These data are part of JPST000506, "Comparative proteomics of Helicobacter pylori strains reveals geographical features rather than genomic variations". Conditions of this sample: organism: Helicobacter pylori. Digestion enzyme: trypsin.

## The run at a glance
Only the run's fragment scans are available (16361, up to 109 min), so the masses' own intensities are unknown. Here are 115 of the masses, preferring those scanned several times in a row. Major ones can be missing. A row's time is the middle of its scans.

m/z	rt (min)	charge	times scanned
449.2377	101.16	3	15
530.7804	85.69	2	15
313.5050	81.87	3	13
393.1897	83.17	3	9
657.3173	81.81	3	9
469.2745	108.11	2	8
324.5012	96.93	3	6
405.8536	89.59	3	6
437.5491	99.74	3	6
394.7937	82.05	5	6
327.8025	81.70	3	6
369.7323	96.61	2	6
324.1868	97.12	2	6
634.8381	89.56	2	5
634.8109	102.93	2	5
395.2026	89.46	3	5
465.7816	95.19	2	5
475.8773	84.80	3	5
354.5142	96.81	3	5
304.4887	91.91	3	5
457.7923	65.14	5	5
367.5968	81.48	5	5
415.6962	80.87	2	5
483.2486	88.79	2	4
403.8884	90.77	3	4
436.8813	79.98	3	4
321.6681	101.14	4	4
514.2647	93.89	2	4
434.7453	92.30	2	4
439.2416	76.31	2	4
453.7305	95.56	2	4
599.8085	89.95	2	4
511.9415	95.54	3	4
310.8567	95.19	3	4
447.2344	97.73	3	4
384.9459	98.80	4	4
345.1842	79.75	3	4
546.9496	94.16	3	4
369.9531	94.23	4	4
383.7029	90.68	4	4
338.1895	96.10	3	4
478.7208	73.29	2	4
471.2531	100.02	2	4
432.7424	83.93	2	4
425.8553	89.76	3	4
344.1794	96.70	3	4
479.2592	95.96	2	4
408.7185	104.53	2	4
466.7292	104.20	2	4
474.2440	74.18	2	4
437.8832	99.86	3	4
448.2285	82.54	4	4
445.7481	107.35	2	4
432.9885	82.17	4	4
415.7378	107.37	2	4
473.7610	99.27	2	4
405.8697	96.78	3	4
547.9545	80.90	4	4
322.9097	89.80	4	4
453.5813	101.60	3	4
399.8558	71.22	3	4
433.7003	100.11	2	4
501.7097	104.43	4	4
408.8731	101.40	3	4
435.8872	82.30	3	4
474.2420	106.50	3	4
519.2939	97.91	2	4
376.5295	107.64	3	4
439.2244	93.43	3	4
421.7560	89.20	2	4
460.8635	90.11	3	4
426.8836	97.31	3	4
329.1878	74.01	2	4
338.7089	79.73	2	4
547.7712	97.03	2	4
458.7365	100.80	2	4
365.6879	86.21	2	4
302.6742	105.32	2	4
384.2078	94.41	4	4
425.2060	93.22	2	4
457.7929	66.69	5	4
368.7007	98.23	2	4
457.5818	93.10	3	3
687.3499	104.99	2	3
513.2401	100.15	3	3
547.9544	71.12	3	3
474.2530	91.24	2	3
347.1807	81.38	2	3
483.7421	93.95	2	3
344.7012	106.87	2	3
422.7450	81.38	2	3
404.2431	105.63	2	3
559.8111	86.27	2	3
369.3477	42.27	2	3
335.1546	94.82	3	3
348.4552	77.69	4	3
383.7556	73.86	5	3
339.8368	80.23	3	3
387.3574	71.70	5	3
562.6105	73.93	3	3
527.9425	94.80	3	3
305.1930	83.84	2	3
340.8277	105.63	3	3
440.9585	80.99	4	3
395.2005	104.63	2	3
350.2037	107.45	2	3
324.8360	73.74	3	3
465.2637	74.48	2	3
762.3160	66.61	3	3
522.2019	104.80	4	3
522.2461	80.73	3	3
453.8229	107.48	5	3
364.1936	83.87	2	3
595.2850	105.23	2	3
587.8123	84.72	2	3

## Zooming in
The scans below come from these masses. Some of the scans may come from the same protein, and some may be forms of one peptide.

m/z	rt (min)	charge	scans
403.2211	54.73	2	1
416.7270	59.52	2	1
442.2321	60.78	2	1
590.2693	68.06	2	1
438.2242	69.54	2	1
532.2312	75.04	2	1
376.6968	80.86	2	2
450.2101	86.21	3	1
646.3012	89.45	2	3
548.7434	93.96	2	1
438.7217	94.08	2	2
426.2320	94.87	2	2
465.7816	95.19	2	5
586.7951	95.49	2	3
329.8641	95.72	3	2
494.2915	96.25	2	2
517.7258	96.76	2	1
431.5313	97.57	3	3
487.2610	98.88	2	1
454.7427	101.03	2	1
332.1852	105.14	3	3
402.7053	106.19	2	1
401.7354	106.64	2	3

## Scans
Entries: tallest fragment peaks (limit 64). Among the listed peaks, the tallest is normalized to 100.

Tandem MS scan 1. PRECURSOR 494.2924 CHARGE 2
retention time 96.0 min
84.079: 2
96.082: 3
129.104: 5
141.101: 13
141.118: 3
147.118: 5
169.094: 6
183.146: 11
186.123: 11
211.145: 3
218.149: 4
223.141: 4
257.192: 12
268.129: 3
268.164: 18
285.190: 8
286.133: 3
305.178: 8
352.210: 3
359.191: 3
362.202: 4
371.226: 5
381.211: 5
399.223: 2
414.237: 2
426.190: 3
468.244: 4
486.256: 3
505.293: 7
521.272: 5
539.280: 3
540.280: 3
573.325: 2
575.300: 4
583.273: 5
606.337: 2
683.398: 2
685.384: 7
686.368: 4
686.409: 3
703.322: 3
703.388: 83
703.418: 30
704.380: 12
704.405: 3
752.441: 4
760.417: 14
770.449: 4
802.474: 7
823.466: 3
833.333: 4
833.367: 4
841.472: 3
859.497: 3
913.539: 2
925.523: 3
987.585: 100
Best candidate: (+57.02)-KVPTSLSAK, weak, 55%; alternatively K(+57.02)VPTSLSAK, very weak, 35%
The doubt is over which residue is modified.
Source protein: a variant or close relative of Cag pathogenicity island protein (cagA, Q9RF16)
Fragment assignments (first sequence): immonium K-NH3 = 84.079, b1 = 186.123, y2 = 218.149, a2 = 257.192, b2-NH3 = 268.164, b2 = 285.190, y3 = 305.178, int(SLSA) = 359.191, int(PTSL) = 399.223, int(PTSLS) = 486.256, y5 = 505.293, y6 = 606.337, b6 = 683.398, y7-H2O = 685.384, y7-NH3 = 686.368, y7 = 703.388, b7-H2O = 752.441, b7 = 770.449, y8 = 802.474, b8-H2O = 823.466, b8 = 841.472

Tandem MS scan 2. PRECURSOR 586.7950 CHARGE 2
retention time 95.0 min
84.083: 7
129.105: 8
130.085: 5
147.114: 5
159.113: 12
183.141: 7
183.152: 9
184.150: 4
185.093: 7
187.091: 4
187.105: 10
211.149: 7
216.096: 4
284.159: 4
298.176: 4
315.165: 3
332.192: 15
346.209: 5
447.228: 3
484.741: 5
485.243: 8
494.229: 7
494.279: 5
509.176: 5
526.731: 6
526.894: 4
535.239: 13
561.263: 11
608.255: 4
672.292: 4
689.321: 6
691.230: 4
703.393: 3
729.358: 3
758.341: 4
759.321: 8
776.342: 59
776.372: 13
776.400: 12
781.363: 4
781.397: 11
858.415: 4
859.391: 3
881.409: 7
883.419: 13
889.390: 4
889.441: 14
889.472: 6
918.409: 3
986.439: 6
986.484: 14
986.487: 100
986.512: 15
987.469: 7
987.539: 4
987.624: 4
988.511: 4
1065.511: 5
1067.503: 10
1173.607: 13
Best candidate: SVPLSQNDGQK, very strong, 99%
Source protein: Urease accessory protein UreF (ureF, A0ABD6QUR5)
Fragment assignments: y1-NH3 = 130.085, y1 = 147.114, a2 = 159.113, b2 = 187.105, int(SQ) = 216.096, b3 = 284.159, int(PLS) = 298.176, y3-NH3 = 315.165, y3 = 332.192, y4 = 447.228, y9-H2O^2 = 484.741, y9-NH3^2 = 485.243, y5 = 561.263, y6-NH3 = 672.292, y6 = 689.321, y7-H2O = 758.341, y7-NH3 = 759.321, y7 = 776.342, b9-NH3 = 881.409, y8 = 889.441, y9 = 986.487

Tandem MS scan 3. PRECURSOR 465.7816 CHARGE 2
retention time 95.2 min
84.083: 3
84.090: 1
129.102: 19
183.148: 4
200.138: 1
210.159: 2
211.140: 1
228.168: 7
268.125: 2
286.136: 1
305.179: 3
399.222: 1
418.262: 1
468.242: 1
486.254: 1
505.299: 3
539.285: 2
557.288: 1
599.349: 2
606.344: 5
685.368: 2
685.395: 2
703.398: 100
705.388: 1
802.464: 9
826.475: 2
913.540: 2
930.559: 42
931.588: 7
Best candidate: KVPTSLSAK, very strong, 99%
Source protein: a variant or close relative of Cag pathogenicity island protein (cagA, Q9RF16)
Fragment assignments: y1-H2O = 129.102, y2-H2O = 200.138, b2-H2O = 210.159, b2-NH3 = 211.140, b2 = 228.168, y3 = 305.179, int(PTSL) = 399.222, y4 = 418.262, int(PTSLS) = 486.254, y5 = 505.299, int(PTSLSA) = 557.288, y6 = 606.344, y7-H2O = 685.395, y7 = 703.398, y8 = 802.464, precursor = 930.559

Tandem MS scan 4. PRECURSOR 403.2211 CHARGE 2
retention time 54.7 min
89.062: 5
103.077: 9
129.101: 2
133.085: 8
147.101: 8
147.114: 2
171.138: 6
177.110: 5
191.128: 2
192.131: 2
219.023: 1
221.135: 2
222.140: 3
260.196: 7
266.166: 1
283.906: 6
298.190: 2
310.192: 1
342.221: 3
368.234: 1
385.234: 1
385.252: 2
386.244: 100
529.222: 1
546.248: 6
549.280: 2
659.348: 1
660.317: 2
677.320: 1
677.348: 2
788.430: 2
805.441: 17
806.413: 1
Best candidate: KQSSDLK, weak, 45%; alternatively KQSSDIK, weak, 45%
The I/L forms fit the peaks equally well.
Source protein: Cag pathogenicity island protein (cagA, Q9RF16)
Fragment assignments (first sequence): y1-H2O = 129.101, y1 = 147.114, y2 = 260.196, b5-NH3 = 529.222, b5 = 546.248, y5 = 549.280, b6 = 659.348, y6-NH3 = 660.317, y6 = 677.348, precursor = 805.441

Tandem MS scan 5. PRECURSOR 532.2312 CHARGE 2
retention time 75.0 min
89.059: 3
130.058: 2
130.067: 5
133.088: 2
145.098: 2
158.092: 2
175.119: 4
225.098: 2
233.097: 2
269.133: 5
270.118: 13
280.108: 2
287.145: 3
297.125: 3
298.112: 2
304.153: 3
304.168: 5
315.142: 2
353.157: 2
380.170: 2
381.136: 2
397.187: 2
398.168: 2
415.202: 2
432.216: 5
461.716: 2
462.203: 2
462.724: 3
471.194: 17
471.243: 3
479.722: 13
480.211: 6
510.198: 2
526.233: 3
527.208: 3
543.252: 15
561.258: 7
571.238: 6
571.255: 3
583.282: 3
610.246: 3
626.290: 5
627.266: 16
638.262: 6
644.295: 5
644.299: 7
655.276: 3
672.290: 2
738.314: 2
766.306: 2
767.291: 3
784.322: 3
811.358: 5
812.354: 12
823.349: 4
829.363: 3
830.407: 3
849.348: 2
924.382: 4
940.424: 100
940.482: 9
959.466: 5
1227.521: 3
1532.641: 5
Best candidate: no peptide assigned

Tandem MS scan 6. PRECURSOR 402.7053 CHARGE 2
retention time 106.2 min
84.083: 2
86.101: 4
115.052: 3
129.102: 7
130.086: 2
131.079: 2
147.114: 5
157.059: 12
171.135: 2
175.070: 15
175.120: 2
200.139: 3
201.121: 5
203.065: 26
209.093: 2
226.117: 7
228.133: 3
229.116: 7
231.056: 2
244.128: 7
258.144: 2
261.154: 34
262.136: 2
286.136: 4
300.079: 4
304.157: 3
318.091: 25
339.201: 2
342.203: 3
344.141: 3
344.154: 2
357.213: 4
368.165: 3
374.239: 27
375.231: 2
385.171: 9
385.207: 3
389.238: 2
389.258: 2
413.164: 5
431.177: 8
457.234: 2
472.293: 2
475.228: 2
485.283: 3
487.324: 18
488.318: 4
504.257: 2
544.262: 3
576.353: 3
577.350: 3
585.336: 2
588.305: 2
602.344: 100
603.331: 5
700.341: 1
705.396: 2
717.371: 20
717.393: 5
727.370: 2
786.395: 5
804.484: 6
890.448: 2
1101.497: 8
Best candidate: SDDLINK, very strong, 99%
Source protein: Cag pathogenicity island protein (cagA, Q9RF16) (or a close relative)
Fragment assignments: y1-H2O = 129.102, y1-NH3 = 130.086, y1 = 147.114, a2 = 175.070, int(IN-CO) = 200.139, int(DL-CO) = 201.121, b2 = 203.065, int(IN) = 228.133, int(DL) = 229.116, y2-NH3 = 244.128, y2 = 261.154, b3-H2O = 300.079, b3 = 318.091, int(DLI) = 342.203, int(DDL) = 344.141, y3-NH3 = 357.213, y3 = 374.239, b4-H2O = 413.164, b4 = 431.177, y4 = 487.324, b5 = 544.262, y5-NH3 = 585.336, y5 = 602.344, y6-NH3 = 700.341, y6 = 717.371

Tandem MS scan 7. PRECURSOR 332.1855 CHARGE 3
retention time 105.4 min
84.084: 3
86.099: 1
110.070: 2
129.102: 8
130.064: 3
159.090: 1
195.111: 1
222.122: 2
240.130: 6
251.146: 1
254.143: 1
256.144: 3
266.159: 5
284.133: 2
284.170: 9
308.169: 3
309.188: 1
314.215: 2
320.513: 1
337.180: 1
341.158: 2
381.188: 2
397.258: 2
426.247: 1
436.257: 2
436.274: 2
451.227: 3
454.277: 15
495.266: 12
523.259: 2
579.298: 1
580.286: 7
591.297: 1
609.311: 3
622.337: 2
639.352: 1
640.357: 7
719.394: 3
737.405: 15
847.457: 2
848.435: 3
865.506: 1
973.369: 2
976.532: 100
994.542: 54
Best candidate: EKPWGIHK, very strong, 99%
Source protein: Outer membrane beta-barrel protein HofC (hofC, A0A0T6M6C4)
Fragment assignments: immonium L/I = 86.099, immonium H = 110.070, y1-H2O = 129.102, immonium W = 159.090, b2-H2O = 240.130, y2-H2O = 266.159, y2 = 284.170, int(GIH) = 308.169, int(PWG) = 341.158, y3 = 397.258, y4 = 454.277, b4-H2O = 523.259, b5-H2O = 580.286, y5 = 640.357, y6 = 737.405, b7 = 848.435, y7 = 865.506, precursor = 994.542

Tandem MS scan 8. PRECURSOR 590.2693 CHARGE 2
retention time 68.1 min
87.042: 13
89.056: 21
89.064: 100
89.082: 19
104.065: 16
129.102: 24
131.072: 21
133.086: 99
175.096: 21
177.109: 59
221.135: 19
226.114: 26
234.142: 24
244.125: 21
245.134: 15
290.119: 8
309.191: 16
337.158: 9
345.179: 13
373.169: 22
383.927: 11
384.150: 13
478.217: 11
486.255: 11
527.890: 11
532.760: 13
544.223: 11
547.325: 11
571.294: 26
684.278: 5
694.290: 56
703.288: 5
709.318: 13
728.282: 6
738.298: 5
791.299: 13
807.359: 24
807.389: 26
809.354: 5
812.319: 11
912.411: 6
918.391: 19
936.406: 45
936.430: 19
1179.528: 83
Best candidate: DKEISEDESK, very strong, 99%
Source protein: Ribosome-recycling factor (frr, Q9ZJX1)
Fragment assignments: y1-H2O = 129.102, b2-H2O = 226.114, y2 = 234.142, b2 = 244.125, a3 = 345.179, b3 = 373.169, y4 = 478.217, b4 = 486.255, y9^2 = 532.760, y6 = 694.290, y7 = 807.359, y8-H2O = 918.391, y8 = 936.406, precursor = 1179.528

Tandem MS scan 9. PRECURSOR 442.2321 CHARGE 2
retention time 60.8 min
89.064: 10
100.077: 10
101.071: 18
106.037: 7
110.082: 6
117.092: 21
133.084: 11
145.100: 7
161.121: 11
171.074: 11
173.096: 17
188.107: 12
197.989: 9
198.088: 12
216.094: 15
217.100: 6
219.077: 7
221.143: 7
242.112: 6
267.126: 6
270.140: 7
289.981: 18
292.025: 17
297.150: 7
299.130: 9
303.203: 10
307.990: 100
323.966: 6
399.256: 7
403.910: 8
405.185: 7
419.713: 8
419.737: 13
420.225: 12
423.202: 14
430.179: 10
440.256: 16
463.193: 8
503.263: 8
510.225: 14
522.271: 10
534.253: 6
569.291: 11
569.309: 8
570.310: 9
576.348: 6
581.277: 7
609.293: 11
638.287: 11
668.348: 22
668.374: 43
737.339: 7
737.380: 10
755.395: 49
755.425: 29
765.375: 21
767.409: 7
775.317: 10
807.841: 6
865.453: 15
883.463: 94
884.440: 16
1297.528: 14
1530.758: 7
Best candidate: (+57.02)-ASVEHGVK, moderate, 75%; alternatively none of these, very weak, 25%
Source protein: a variant or close relative of Cag pathogenicity island protein (cagA, Q9RF16), if the peptide is right
Fragment assignments: a1 = 101.071, b2-H2O = 198.088, b2 = 216.094, b3-H2O = 297.150, y3 = 303.203, int(VEHG) = 423.202, y4 = 440.256, y5 = 569.309, b5 = 581.277, b6 = 638.287, y6 = 668.374, y7-H2O = 737.380, y7 = 755.395, precursor = 883.463

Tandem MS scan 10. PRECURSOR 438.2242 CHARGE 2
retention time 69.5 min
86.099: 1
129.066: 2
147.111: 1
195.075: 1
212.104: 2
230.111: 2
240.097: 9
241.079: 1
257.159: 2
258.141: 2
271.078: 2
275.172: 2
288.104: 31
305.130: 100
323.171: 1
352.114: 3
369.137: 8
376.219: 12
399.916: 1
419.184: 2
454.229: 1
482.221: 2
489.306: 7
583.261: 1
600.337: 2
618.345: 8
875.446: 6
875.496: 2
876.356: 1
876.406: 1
Best candidate: EQELTQK, very strong, 99%
Source protein: a variant or close relative of Cag pathogenicity island protein (cagA, Q9RF16)
Fragment assignments: immonium L/I = 86.099, y1 = 147.111, a2 = 230.111, b2-H2O = 240.097, b2-NH3 = 241.079, y2-H2O = 257.159, y2-NH3 = 258.141, y2 = 275.172, b3-H2O = 369.137, y3 = 376.219, b4-H2O = 482.221, y4 = 489.306, b5-H2O = 583.261, y5-H2O = 600.337, y5 = 618.345, precursor = 875.446

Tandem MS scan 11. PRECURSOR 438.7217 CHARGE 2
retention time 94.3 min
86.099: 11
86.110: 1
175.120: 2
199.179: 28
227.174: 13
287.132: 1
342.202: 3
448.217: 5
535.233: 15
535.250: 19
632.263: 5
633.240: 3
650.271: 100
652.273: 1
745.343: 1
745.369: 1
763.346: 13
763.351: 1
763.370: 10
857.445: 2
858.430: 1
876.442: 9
Best candidate: LLDSGSER, very strong, 99%
Source protein: NADH-quinone oxidoreductase subunit I (nuoI, Q9ZJV9)
Fragment assignments: immonium L/I = 86.099, y1 = 175.120, a2 = 199.179, b2 = 227.174, y2-NH3 = 287.132, b3 = 342.202, y4 = 448.217, y5 = 535.250, y6-H2O = 632.263, y6-NH3 = 633.240, y6 = 650.271, y7-H2O = 745.343, y7 = 763.351, precursor = 876.442

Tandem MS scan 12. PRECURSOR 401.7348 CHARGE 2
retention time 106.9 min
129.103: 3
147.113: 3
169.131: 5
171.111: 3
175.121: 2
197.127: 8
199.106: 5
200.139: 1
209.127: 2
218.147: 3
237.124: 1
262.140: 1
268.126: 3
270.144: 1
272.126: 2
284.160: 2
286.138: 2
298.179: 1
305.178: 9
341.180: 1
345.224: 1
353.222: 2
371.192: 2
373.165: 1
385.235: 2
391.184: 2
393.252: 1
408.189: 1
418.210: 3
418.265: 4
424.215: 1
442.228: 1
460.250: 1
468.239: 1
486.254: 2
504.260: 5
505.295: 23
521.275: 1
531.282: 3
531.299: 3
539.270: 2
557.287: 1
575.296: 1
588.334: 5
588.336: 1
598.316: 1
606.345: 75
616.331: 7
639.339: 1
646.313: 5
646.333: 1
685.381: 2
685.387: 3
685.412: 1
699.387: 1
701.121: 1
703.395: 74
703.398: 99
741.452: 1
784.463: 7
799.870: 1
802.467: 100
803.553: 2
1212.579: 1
Compared with scan 3, the neutral mass is about 128.09 Da lighter. Shared peaks include scan 3's y3, y4, y5, y6 and y7.
Best candidate: VPTSLSAK, very strong, 99%
Source protein: a variant or close relative of Cag pathogenicity island protein (cagA, Q9RF16)
Fragment assignments: y1-H2O = 129.103, y1 = 147.113, a2 = 169.131, int(PT-CO) = 171.111, b2 = 197.127, int(PT) = 199.106, y2-H2O = 200.139, y2 = 218.147, int(PTS-H2O) = 268.126, int(PTS) = 286.138, b3 = 298.179, y3 = 305.178, y4 = 418.265, int(PTSLS) = 486.254, y5 = 505.295, y6-H2O = 588.336, y6 = 606.345, y7-H2O = 685.387, y7 = 703.398, precursor = 802.467

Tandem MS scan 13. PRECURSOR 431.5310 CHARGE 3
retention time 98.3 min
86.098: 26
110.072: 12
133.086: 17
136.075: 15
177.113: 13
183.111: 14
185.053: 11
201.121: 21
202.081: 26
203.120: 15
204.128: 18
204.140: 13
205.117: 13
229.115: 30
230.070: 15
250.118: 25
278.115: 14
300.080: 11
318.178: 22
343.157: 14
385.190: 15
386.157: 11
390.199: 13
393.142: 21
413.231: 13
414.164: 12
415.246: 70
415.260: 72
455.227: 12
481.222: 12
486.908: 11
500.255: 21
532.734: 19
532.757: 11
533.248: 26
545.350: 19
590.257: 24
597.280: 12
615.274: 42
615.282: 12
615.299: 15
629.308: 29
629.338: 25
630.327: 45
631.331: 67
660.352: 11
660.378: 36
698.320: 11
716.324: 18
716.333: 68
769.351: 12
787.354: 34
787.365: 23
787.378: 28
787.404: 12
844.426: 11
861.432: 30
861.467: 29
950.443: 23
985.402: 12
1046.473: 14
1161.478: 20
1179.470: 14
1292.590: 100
Best candidate: LDNYATN(+0.98)SHTR, very strong, 99%
Source protein: Cag pathogenicity island protein (cagA, Q9RF16)
Fragment assignments: immonium L/I = 86.098, immonium H = 110.072, immonium Y = 136.075, a2 = 201.121, b2 = 229.115, b3 = 343.157, y7-H2O^2 = 385.190, int(DNY) = 393.142, y3 = 413.231, y4 = 500.255, y9^2 = 532.734, y10^2 = 590.257, y5-H2O = 597.280, y5 = 615.282, y6-H2O = 698.320, y6 = 716.333, y7-H2O = 769.351, y7 = 787.365, y8 = 950.443, y9-H2O = 1046.473, y10-H2O = 1161.478

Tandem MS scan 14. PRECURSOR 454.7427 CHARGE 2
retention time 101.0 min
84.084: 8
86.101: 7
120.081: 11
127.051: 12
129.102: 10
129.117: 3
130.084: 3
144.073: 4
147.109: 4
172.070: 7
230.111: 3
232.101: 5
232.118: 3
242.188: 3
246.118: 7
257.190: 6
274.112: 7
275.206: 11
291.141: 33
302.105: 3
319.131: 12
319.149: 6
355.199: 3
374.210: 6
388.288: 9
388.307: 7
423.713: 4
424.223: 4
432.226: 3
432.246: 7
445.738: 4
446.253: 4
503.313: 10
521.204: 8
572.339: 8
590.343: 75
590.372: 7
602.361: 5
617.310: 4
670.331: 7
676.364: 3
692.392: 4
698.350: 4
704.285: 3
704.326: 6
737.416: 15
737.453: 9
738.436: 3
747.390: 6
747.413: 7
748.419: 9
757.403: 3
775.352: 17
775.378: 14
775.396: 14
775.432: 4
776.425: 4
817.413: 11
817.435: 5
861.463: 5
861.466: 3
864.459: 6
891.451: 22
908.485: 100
Best candidate: (+57.02)-NFSDIKK, moderate, 80%; alternatively none of these, very weak, 20%
Source protein: a variant or close relative of Cag pathogenicity island protein (cagA, Q9RF16), if the peptide is right
Fragment assignments: immonium F = 120.081, y1-H2O = 129.102, y1-NH3 = 130.084, a1 = 144.073, y1 = 147.109, b1 = 172.070, y2 = 275.206, a2 = 291.141, y3 = 388.288, precursor-H2O^2 = 445.738, y4 = 503.313, y5-H2O = 572.339, y5 = 590.343, y6 = 737.416

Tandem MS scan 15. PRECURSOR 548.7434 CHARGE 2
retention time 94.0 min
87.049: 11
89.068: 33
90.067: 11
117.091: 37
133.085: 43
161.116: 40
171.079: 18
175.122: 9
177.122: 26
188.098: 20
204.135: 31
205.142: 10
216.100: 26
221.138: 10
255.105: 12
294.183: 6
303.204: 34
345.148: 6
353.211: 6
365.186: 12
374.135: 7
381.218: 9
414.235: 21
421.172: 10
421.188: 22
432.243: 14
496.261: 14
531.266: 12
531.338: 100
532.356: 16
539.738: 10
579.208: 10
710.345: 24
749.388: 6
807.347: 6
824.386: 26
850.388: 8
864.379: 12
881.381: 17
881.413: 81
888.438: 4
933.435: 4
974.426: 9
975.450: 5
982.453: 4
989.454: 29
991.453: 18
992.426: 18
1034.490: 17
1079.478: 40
Best candidate: no peptide assigned

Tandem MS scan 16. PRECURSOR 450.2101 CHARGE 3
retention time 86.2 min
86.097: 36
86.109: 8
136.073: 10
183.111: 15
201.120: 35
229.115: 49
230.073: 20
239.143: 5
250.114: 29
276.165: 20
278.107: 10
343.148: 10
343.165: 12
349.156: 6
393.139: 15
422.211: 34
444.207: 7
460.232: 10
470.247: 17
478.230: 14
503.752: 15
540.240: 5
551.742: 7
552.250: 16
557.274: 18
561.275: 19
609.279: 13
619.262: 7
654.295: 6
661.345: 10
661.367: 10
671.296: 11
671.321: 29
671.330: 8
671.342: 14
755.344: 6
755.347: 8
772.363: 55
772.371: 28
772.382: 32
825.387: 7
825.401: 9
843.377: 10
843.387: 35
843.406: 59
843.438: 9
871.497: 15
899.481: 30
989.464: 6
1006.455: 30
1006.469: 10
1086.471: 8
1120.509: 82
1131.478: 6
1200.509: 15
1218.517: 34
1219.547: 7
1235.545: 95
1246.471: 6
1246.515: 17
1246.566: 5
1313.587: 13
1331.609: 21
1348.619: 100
Best candidate: LDNYTTNNHTR, strong, 95%
Source protein: a variant or close relative of Cag pathogenicity island protein (cagA, Q9RF16)
Fragment assignments: immonium L/I = 86.097, a2 = 201.120, b2 = 229.115, y2 = 276.165, b3 = 343.165, int(DNY) = 393.139, y7^2 = 422.211, precursor-H2O^3 = 444.207, y9-NH3^2 = 552.250, y10-H2O^2 = 609.279, y7-H2O = 825.401, y7 = 843.406, y8 = 1006.469, y9 = 1120.509, y10-NH3 = 1218.517, y10 = 1235.545, precursor = 1348.619

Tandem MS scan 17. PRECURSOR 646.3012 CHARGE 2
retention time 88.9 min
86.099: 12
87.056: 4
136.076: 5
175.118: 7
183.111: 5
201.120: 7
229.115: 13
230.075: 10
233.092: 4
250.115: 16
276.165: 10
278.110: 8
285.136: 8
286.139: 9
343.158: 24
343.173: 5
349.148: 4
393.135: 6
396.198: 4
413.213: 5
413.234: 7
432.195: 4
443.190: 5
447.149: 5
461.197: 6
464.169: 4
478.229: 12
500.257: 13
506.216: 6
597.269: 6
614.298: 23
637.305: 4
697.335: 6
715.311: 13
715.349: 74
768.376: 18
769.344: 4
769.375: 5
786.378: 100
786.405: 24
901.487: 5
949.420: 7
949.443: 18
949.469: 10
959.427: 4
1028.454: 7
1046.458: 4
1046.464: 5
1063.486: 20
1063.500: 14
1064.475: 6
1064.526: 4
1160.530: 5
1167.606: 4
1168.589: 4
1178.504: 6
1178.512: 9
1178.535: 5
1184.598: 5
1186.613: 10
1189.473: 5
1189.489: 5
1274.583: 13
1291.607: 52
Compared with scan 13, the neutral mass is about 0.98 Da lighter. The peaks in common include scan 13's b2, b3 and y4. Shifted by that mass: that scan's y5 to 614.298, y6 to 715.349, y7 to 786.378, y8 to 949.443.
Best candidate: LDNYATNSHTR, very strong, 99%
Source protein: Cag pathogenicity island protein (cagA, Q9RF16)
Fragment assignments: immonium N = 87.056, immonium Y = 136.076, y1 = 175.118, a2 = 201.120, b2 = 229.115, int(DN) = 230.075, y2 = 276.165, int(NY) = 278.110, b3 = 343.158, int(NYA) = 349.148, int(DNY) = 393.135, y3-NH3 = 396.198, a4 = 478.229, y4 = 500.257, b4 = 506.216, y5-NH3 = 597.269, y5 = 614.298, precursor-H2O^2 = 637.305, y6-H2O = 697.335, y6 = 715.349, y7-H2O = 768.376, y7-NH3 = 769.344, y7-H2O iso1 = 769.375, y7 = 786.378, y8 = 949.443, y9-NH3 = 1046.464, y9 = 1063.486, y10 = 1178.512

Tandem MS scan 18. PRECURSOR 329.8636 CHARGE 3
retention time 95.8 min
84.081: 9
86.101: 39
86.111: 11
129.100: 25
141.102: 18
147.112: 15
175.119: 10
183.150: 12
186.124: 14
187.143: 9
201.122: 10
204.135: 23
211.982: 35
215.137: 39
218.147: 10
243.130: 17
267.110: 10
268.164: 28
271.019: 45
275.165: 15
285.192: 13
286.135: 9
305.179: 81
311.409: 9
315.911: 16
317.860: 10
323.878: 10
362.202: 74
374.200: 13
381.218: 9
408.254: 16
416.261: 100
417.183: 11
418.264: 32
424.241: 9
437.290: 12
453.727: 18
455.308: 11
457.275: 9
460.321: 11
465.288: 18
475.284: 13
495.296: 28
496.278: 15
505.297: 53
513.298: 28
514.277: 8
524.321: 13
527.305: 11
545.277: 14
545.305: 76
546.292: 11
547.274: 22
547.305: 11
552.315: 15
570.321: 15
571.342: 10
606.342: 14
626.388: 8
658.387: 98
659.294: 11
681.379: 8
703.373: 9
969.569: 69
Against scan 3, the neutral mass is about 57.02 Da heavier. Shared peaks include scan 3's y3, y4, y5 and y6. Moved by the same mass: scan 3's b2 to 285.192.
Best candidate: (+57.02)-KVPTSLSAK, weak, 55%; alternatively K(+57.02)VPTSLSAK, very weak, 30%
The doubt is over which residue is modified.
Source protein: a variant or close relative of Cag pathogenicity island protein (cagA, Q9RF16)
Fragment assignments (first sequence): immonium K-NH3 = 84.081, y1-H2O = 129.100, y1 = 147.112, b1 = 186.124, y2-NH3 = 201.122, y2 = 218.147, b2-NH3 = 268.164, b2 = 285.192, y3 = 305.179, y4 = 418.264, b4-H2O = 465.288, y5 = 505.297, b5-H2O = 552.315, b5 = 570.321, y6 = 606.342

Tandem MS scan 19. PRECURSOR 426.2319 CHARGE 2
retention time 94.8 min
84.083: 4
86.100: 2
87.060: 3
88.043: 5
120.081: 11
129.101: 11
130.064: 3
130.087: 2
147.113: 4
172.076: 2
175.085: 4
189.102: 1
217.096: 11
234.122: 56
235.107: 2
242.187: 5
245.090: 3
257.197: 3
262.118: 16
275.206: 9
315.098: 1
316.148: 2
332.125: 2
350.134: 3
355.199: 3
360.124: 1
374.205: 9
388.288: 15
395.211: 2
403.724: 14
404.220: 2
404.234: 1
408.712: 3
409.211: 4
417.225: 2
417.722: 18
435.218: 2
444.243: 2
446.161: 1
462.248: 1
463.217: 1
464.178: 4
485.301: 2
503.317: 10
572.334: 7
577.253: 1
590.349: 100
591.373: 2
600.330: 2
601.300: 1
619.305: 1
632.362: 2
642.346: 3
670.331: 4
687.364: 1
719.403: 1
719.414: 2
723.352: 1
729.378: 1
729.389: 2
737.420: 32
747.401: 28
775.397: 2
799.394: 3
Best candidate: NFSDIKK, strong, 95%; alternatively NFSDLKK, very weak, 5%
The I/L forms fit the peaks equally well.
Source protein: a variant or close relative of Cag pathogenicity island protein (cagA, Q9RF16)
Fragment assignments (first sequence): immonium F = 120.081, y1-H2O = 129.101, y1-NH3 = 130.087, y1 = 147.113, int(FS-H2O) = 217.096, a2 = 234.122, int(FS) = 235.107, int(IK) = 242.187, b2-NH3 = 245.090, y2-H2O = 257.197, b2 = 262.118, y2 = 275.206, int(SDI) = 316.148, b3-NH3 = 332.125, int(FSD) = 350.134, y3 = 388.288, precursor-H2O^2 = 417.225, precursor-NH3^2 = 417.722, int(SDIK) = 444.243, b4-H2O = 446.161, int(FSDI) = 463.217, b4 = 464.178, y4-H2O = 485.301, y4 = 503.317, y5-H2O = 572.334, b5 = 577.253, y5 = 590.349, y6-H2O = 719.414, y6 = 737.420

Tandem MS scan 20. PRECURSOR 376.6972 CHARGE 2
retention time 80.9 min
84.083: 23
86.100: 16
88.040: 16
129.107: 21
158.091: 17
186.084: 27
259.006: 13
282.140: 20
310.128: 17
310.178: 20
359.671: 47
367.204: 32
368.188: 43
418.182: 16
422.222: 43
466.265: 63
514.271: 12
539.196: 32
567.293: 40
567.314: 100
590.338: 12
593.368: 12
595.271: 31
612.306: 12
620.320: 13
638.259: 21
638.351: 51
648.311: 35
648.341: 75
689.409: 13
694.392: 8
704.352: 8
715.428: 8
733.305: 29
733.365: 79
Best candidate: NATVGYK, very strong, 99%
Source protein: Cag pathogenicity island protein (cagA, Q9RF16)
Fragment assignments: a2 = 158.091, b2 = 186.084, y2 = 310.178, y3 = 367.204, precursor-NH3^2 = 368.188, y4 = 466.265, y5 = 567.314, y6 = 638.351

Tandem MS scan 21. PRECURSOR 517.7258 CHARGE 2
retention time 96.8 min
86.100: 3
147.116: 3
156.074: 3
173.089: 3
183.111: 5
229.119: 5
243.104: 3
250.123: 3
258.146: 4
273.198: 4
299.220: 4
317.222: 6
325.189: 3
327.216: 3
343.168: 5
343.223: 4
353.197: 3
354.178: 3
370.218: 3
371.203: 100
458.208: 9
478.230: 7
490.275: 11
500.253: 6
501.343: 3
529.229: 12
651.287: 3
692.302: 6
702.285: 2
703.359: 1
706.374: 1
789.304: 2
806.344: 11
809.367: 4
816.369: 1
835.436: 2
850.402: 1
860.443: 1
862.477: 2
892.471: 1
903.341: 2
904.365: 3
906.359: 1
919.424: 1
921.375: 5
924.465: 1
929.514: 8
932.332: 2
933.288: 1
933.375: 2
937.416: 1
Relative to scan 17, this peptide measures about 257.15 Da lighter. The peaks in common include that scan's b2. Shifted by that mass: that scan's y4 to 243.104 (y2 here), y6 to 458.208 (y4 here), y7 to 529.229 (y5 here), y8 to 692.302 (y6 here), y9 to 806.344 (y7 here).
Best candidate: LDNYATNSH, very strong, 99%
Source protein: Cag pathogenicity island protein (cagA, Q9RF16)
Fragment assignments: y1 = 156.074, b2 = 229.119, y2 = 243.104, b3 = 343.168, y4 = 458.208, y5 = 529.229, y6 = 692.302, y7-NH3 = 789.304, y7 = 806.344, y8-H2O = 903.341, y8 = 921.375

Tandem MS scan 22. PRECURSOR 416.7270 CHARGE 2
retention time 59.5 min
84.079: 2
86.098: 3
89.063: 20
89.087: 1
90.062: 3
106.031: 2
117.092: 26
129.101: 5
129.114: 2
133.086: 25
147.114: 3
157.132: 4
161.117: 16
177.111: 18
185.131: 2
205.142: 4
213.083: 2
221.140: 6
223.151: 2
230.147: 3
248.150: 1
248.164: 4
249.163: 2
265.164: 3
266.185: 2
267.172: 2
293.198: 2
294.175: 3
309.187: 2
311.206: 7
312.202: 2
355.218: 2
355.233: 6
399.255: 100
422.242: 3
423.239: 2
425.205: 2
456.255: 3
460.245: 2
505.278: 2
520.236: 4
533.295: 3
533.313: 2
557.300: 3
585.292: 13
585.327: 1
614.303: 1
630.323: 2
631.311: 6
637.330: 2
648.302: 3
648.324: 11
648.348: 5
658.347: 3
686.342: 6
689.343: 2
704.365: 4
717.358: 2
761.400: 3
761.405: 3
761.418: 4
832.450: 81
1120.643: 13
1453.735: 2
Best candidate: ALDRETK, strong, 90%
Source protein: a variant or close relative of Cag pathogenicity island protein (cagA, Q9RF16)
Fragment assignments: immonium L/I = 86.098, y1-H2O = 129.101, immonium R = 129.114, y1 = 147.114, a2 = 157.132, b2 = 185.131, y2-H2O = 230.147, y2 = 248.164, b4 = 456.255, y4 = 533.313, b5 = 585.292, y5-H2O = 630.323, y5-NH3 = 631.311, y5 = 648.324, b6 = 686.342, y6 = 761.418, precursor = 832.450

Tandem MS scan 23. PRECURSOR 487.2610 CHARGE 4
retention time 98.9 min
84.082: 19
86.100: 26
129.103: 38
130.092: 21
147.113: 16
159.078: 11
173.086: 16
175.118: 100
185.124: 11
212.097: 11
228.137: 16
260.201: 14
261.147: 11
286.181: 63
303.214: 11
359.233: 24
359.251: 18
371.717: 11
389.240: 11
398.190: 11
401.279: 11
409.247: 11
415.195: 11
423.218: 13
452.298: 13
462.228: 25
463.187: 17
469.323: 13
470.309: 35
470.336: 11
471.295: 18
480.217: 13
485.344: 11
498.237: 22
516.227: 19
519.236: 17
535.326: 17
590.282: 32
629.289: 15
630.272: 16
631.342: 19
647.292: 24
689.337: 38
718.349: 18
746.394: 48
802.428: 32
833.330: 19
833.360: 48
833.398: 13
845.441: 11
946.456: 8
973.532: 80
Best candidate: unassigned

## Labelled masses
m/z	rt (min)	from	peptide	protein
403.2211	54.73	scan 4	KQSSDLK (I or L uncertain)	cagA
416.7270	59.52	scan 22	ALDRETK	a variant or close relative of cagA
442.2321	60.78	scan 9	(+57.02)-ASVEHGVK (uncertain)	a variant or close relative of cagA, if the peptide is right
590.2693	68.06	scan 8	DKEISEDESK	frr
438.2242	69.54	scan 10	EQELTQK	a variant or close relative of cagA
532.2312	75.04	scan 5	unknown	-
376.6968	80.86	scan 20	NATVGYK	cagA
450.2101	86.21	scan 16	LDNYTTNNHTR	a variant or close relative of cagA
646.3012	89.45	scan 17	LDNYATNSHTR	cagA
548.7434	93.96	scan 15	unknown	-
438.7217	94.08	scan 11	LLDSGSER	nuoI
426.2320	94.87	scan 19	NFSDIKK	a variant or close relative of cagA
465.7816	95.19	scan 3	KVPTSLSAK	a variant or close relative of cagA
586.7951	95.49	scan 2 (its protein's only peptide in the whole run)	SVPLSQNDGQK	ureF (rests on one peptide)
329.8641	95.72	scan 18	(+57.02)-KVPTSLSAK (site uncertain)	a variant or close relative of cagA
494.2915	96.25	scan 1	(+57.02)-KVPTSLSAK (site uncertain)	a variant or close relative of cagA
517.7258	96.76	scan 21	LDNYATNSH	cagA
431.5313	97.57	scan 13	LDNYATN(+0.98)SHTR	cagA
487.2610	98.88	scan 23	unknown	-
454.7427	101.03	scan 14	(+57.02)-NFSDIKK (uncertain)	a variant or close relative of cagA, if the peptide is right
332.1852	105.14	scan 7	EKPWGIHK	hofC
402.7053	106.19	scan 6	SDDLINK	cagA (or a close relative)
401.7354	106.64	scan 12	VPTSLSAK	a variant or close relative of cagA

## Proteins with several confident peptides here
- Scans 1, 3, 4, 6, 10, 12, 13, 16, 17, 18, 19, 20, 21 and 22: 11 peptides of Cag pathogenicity island protein (cagA, Q9RF16) or of its close relatives. Scans 9 and 14 may belong here too.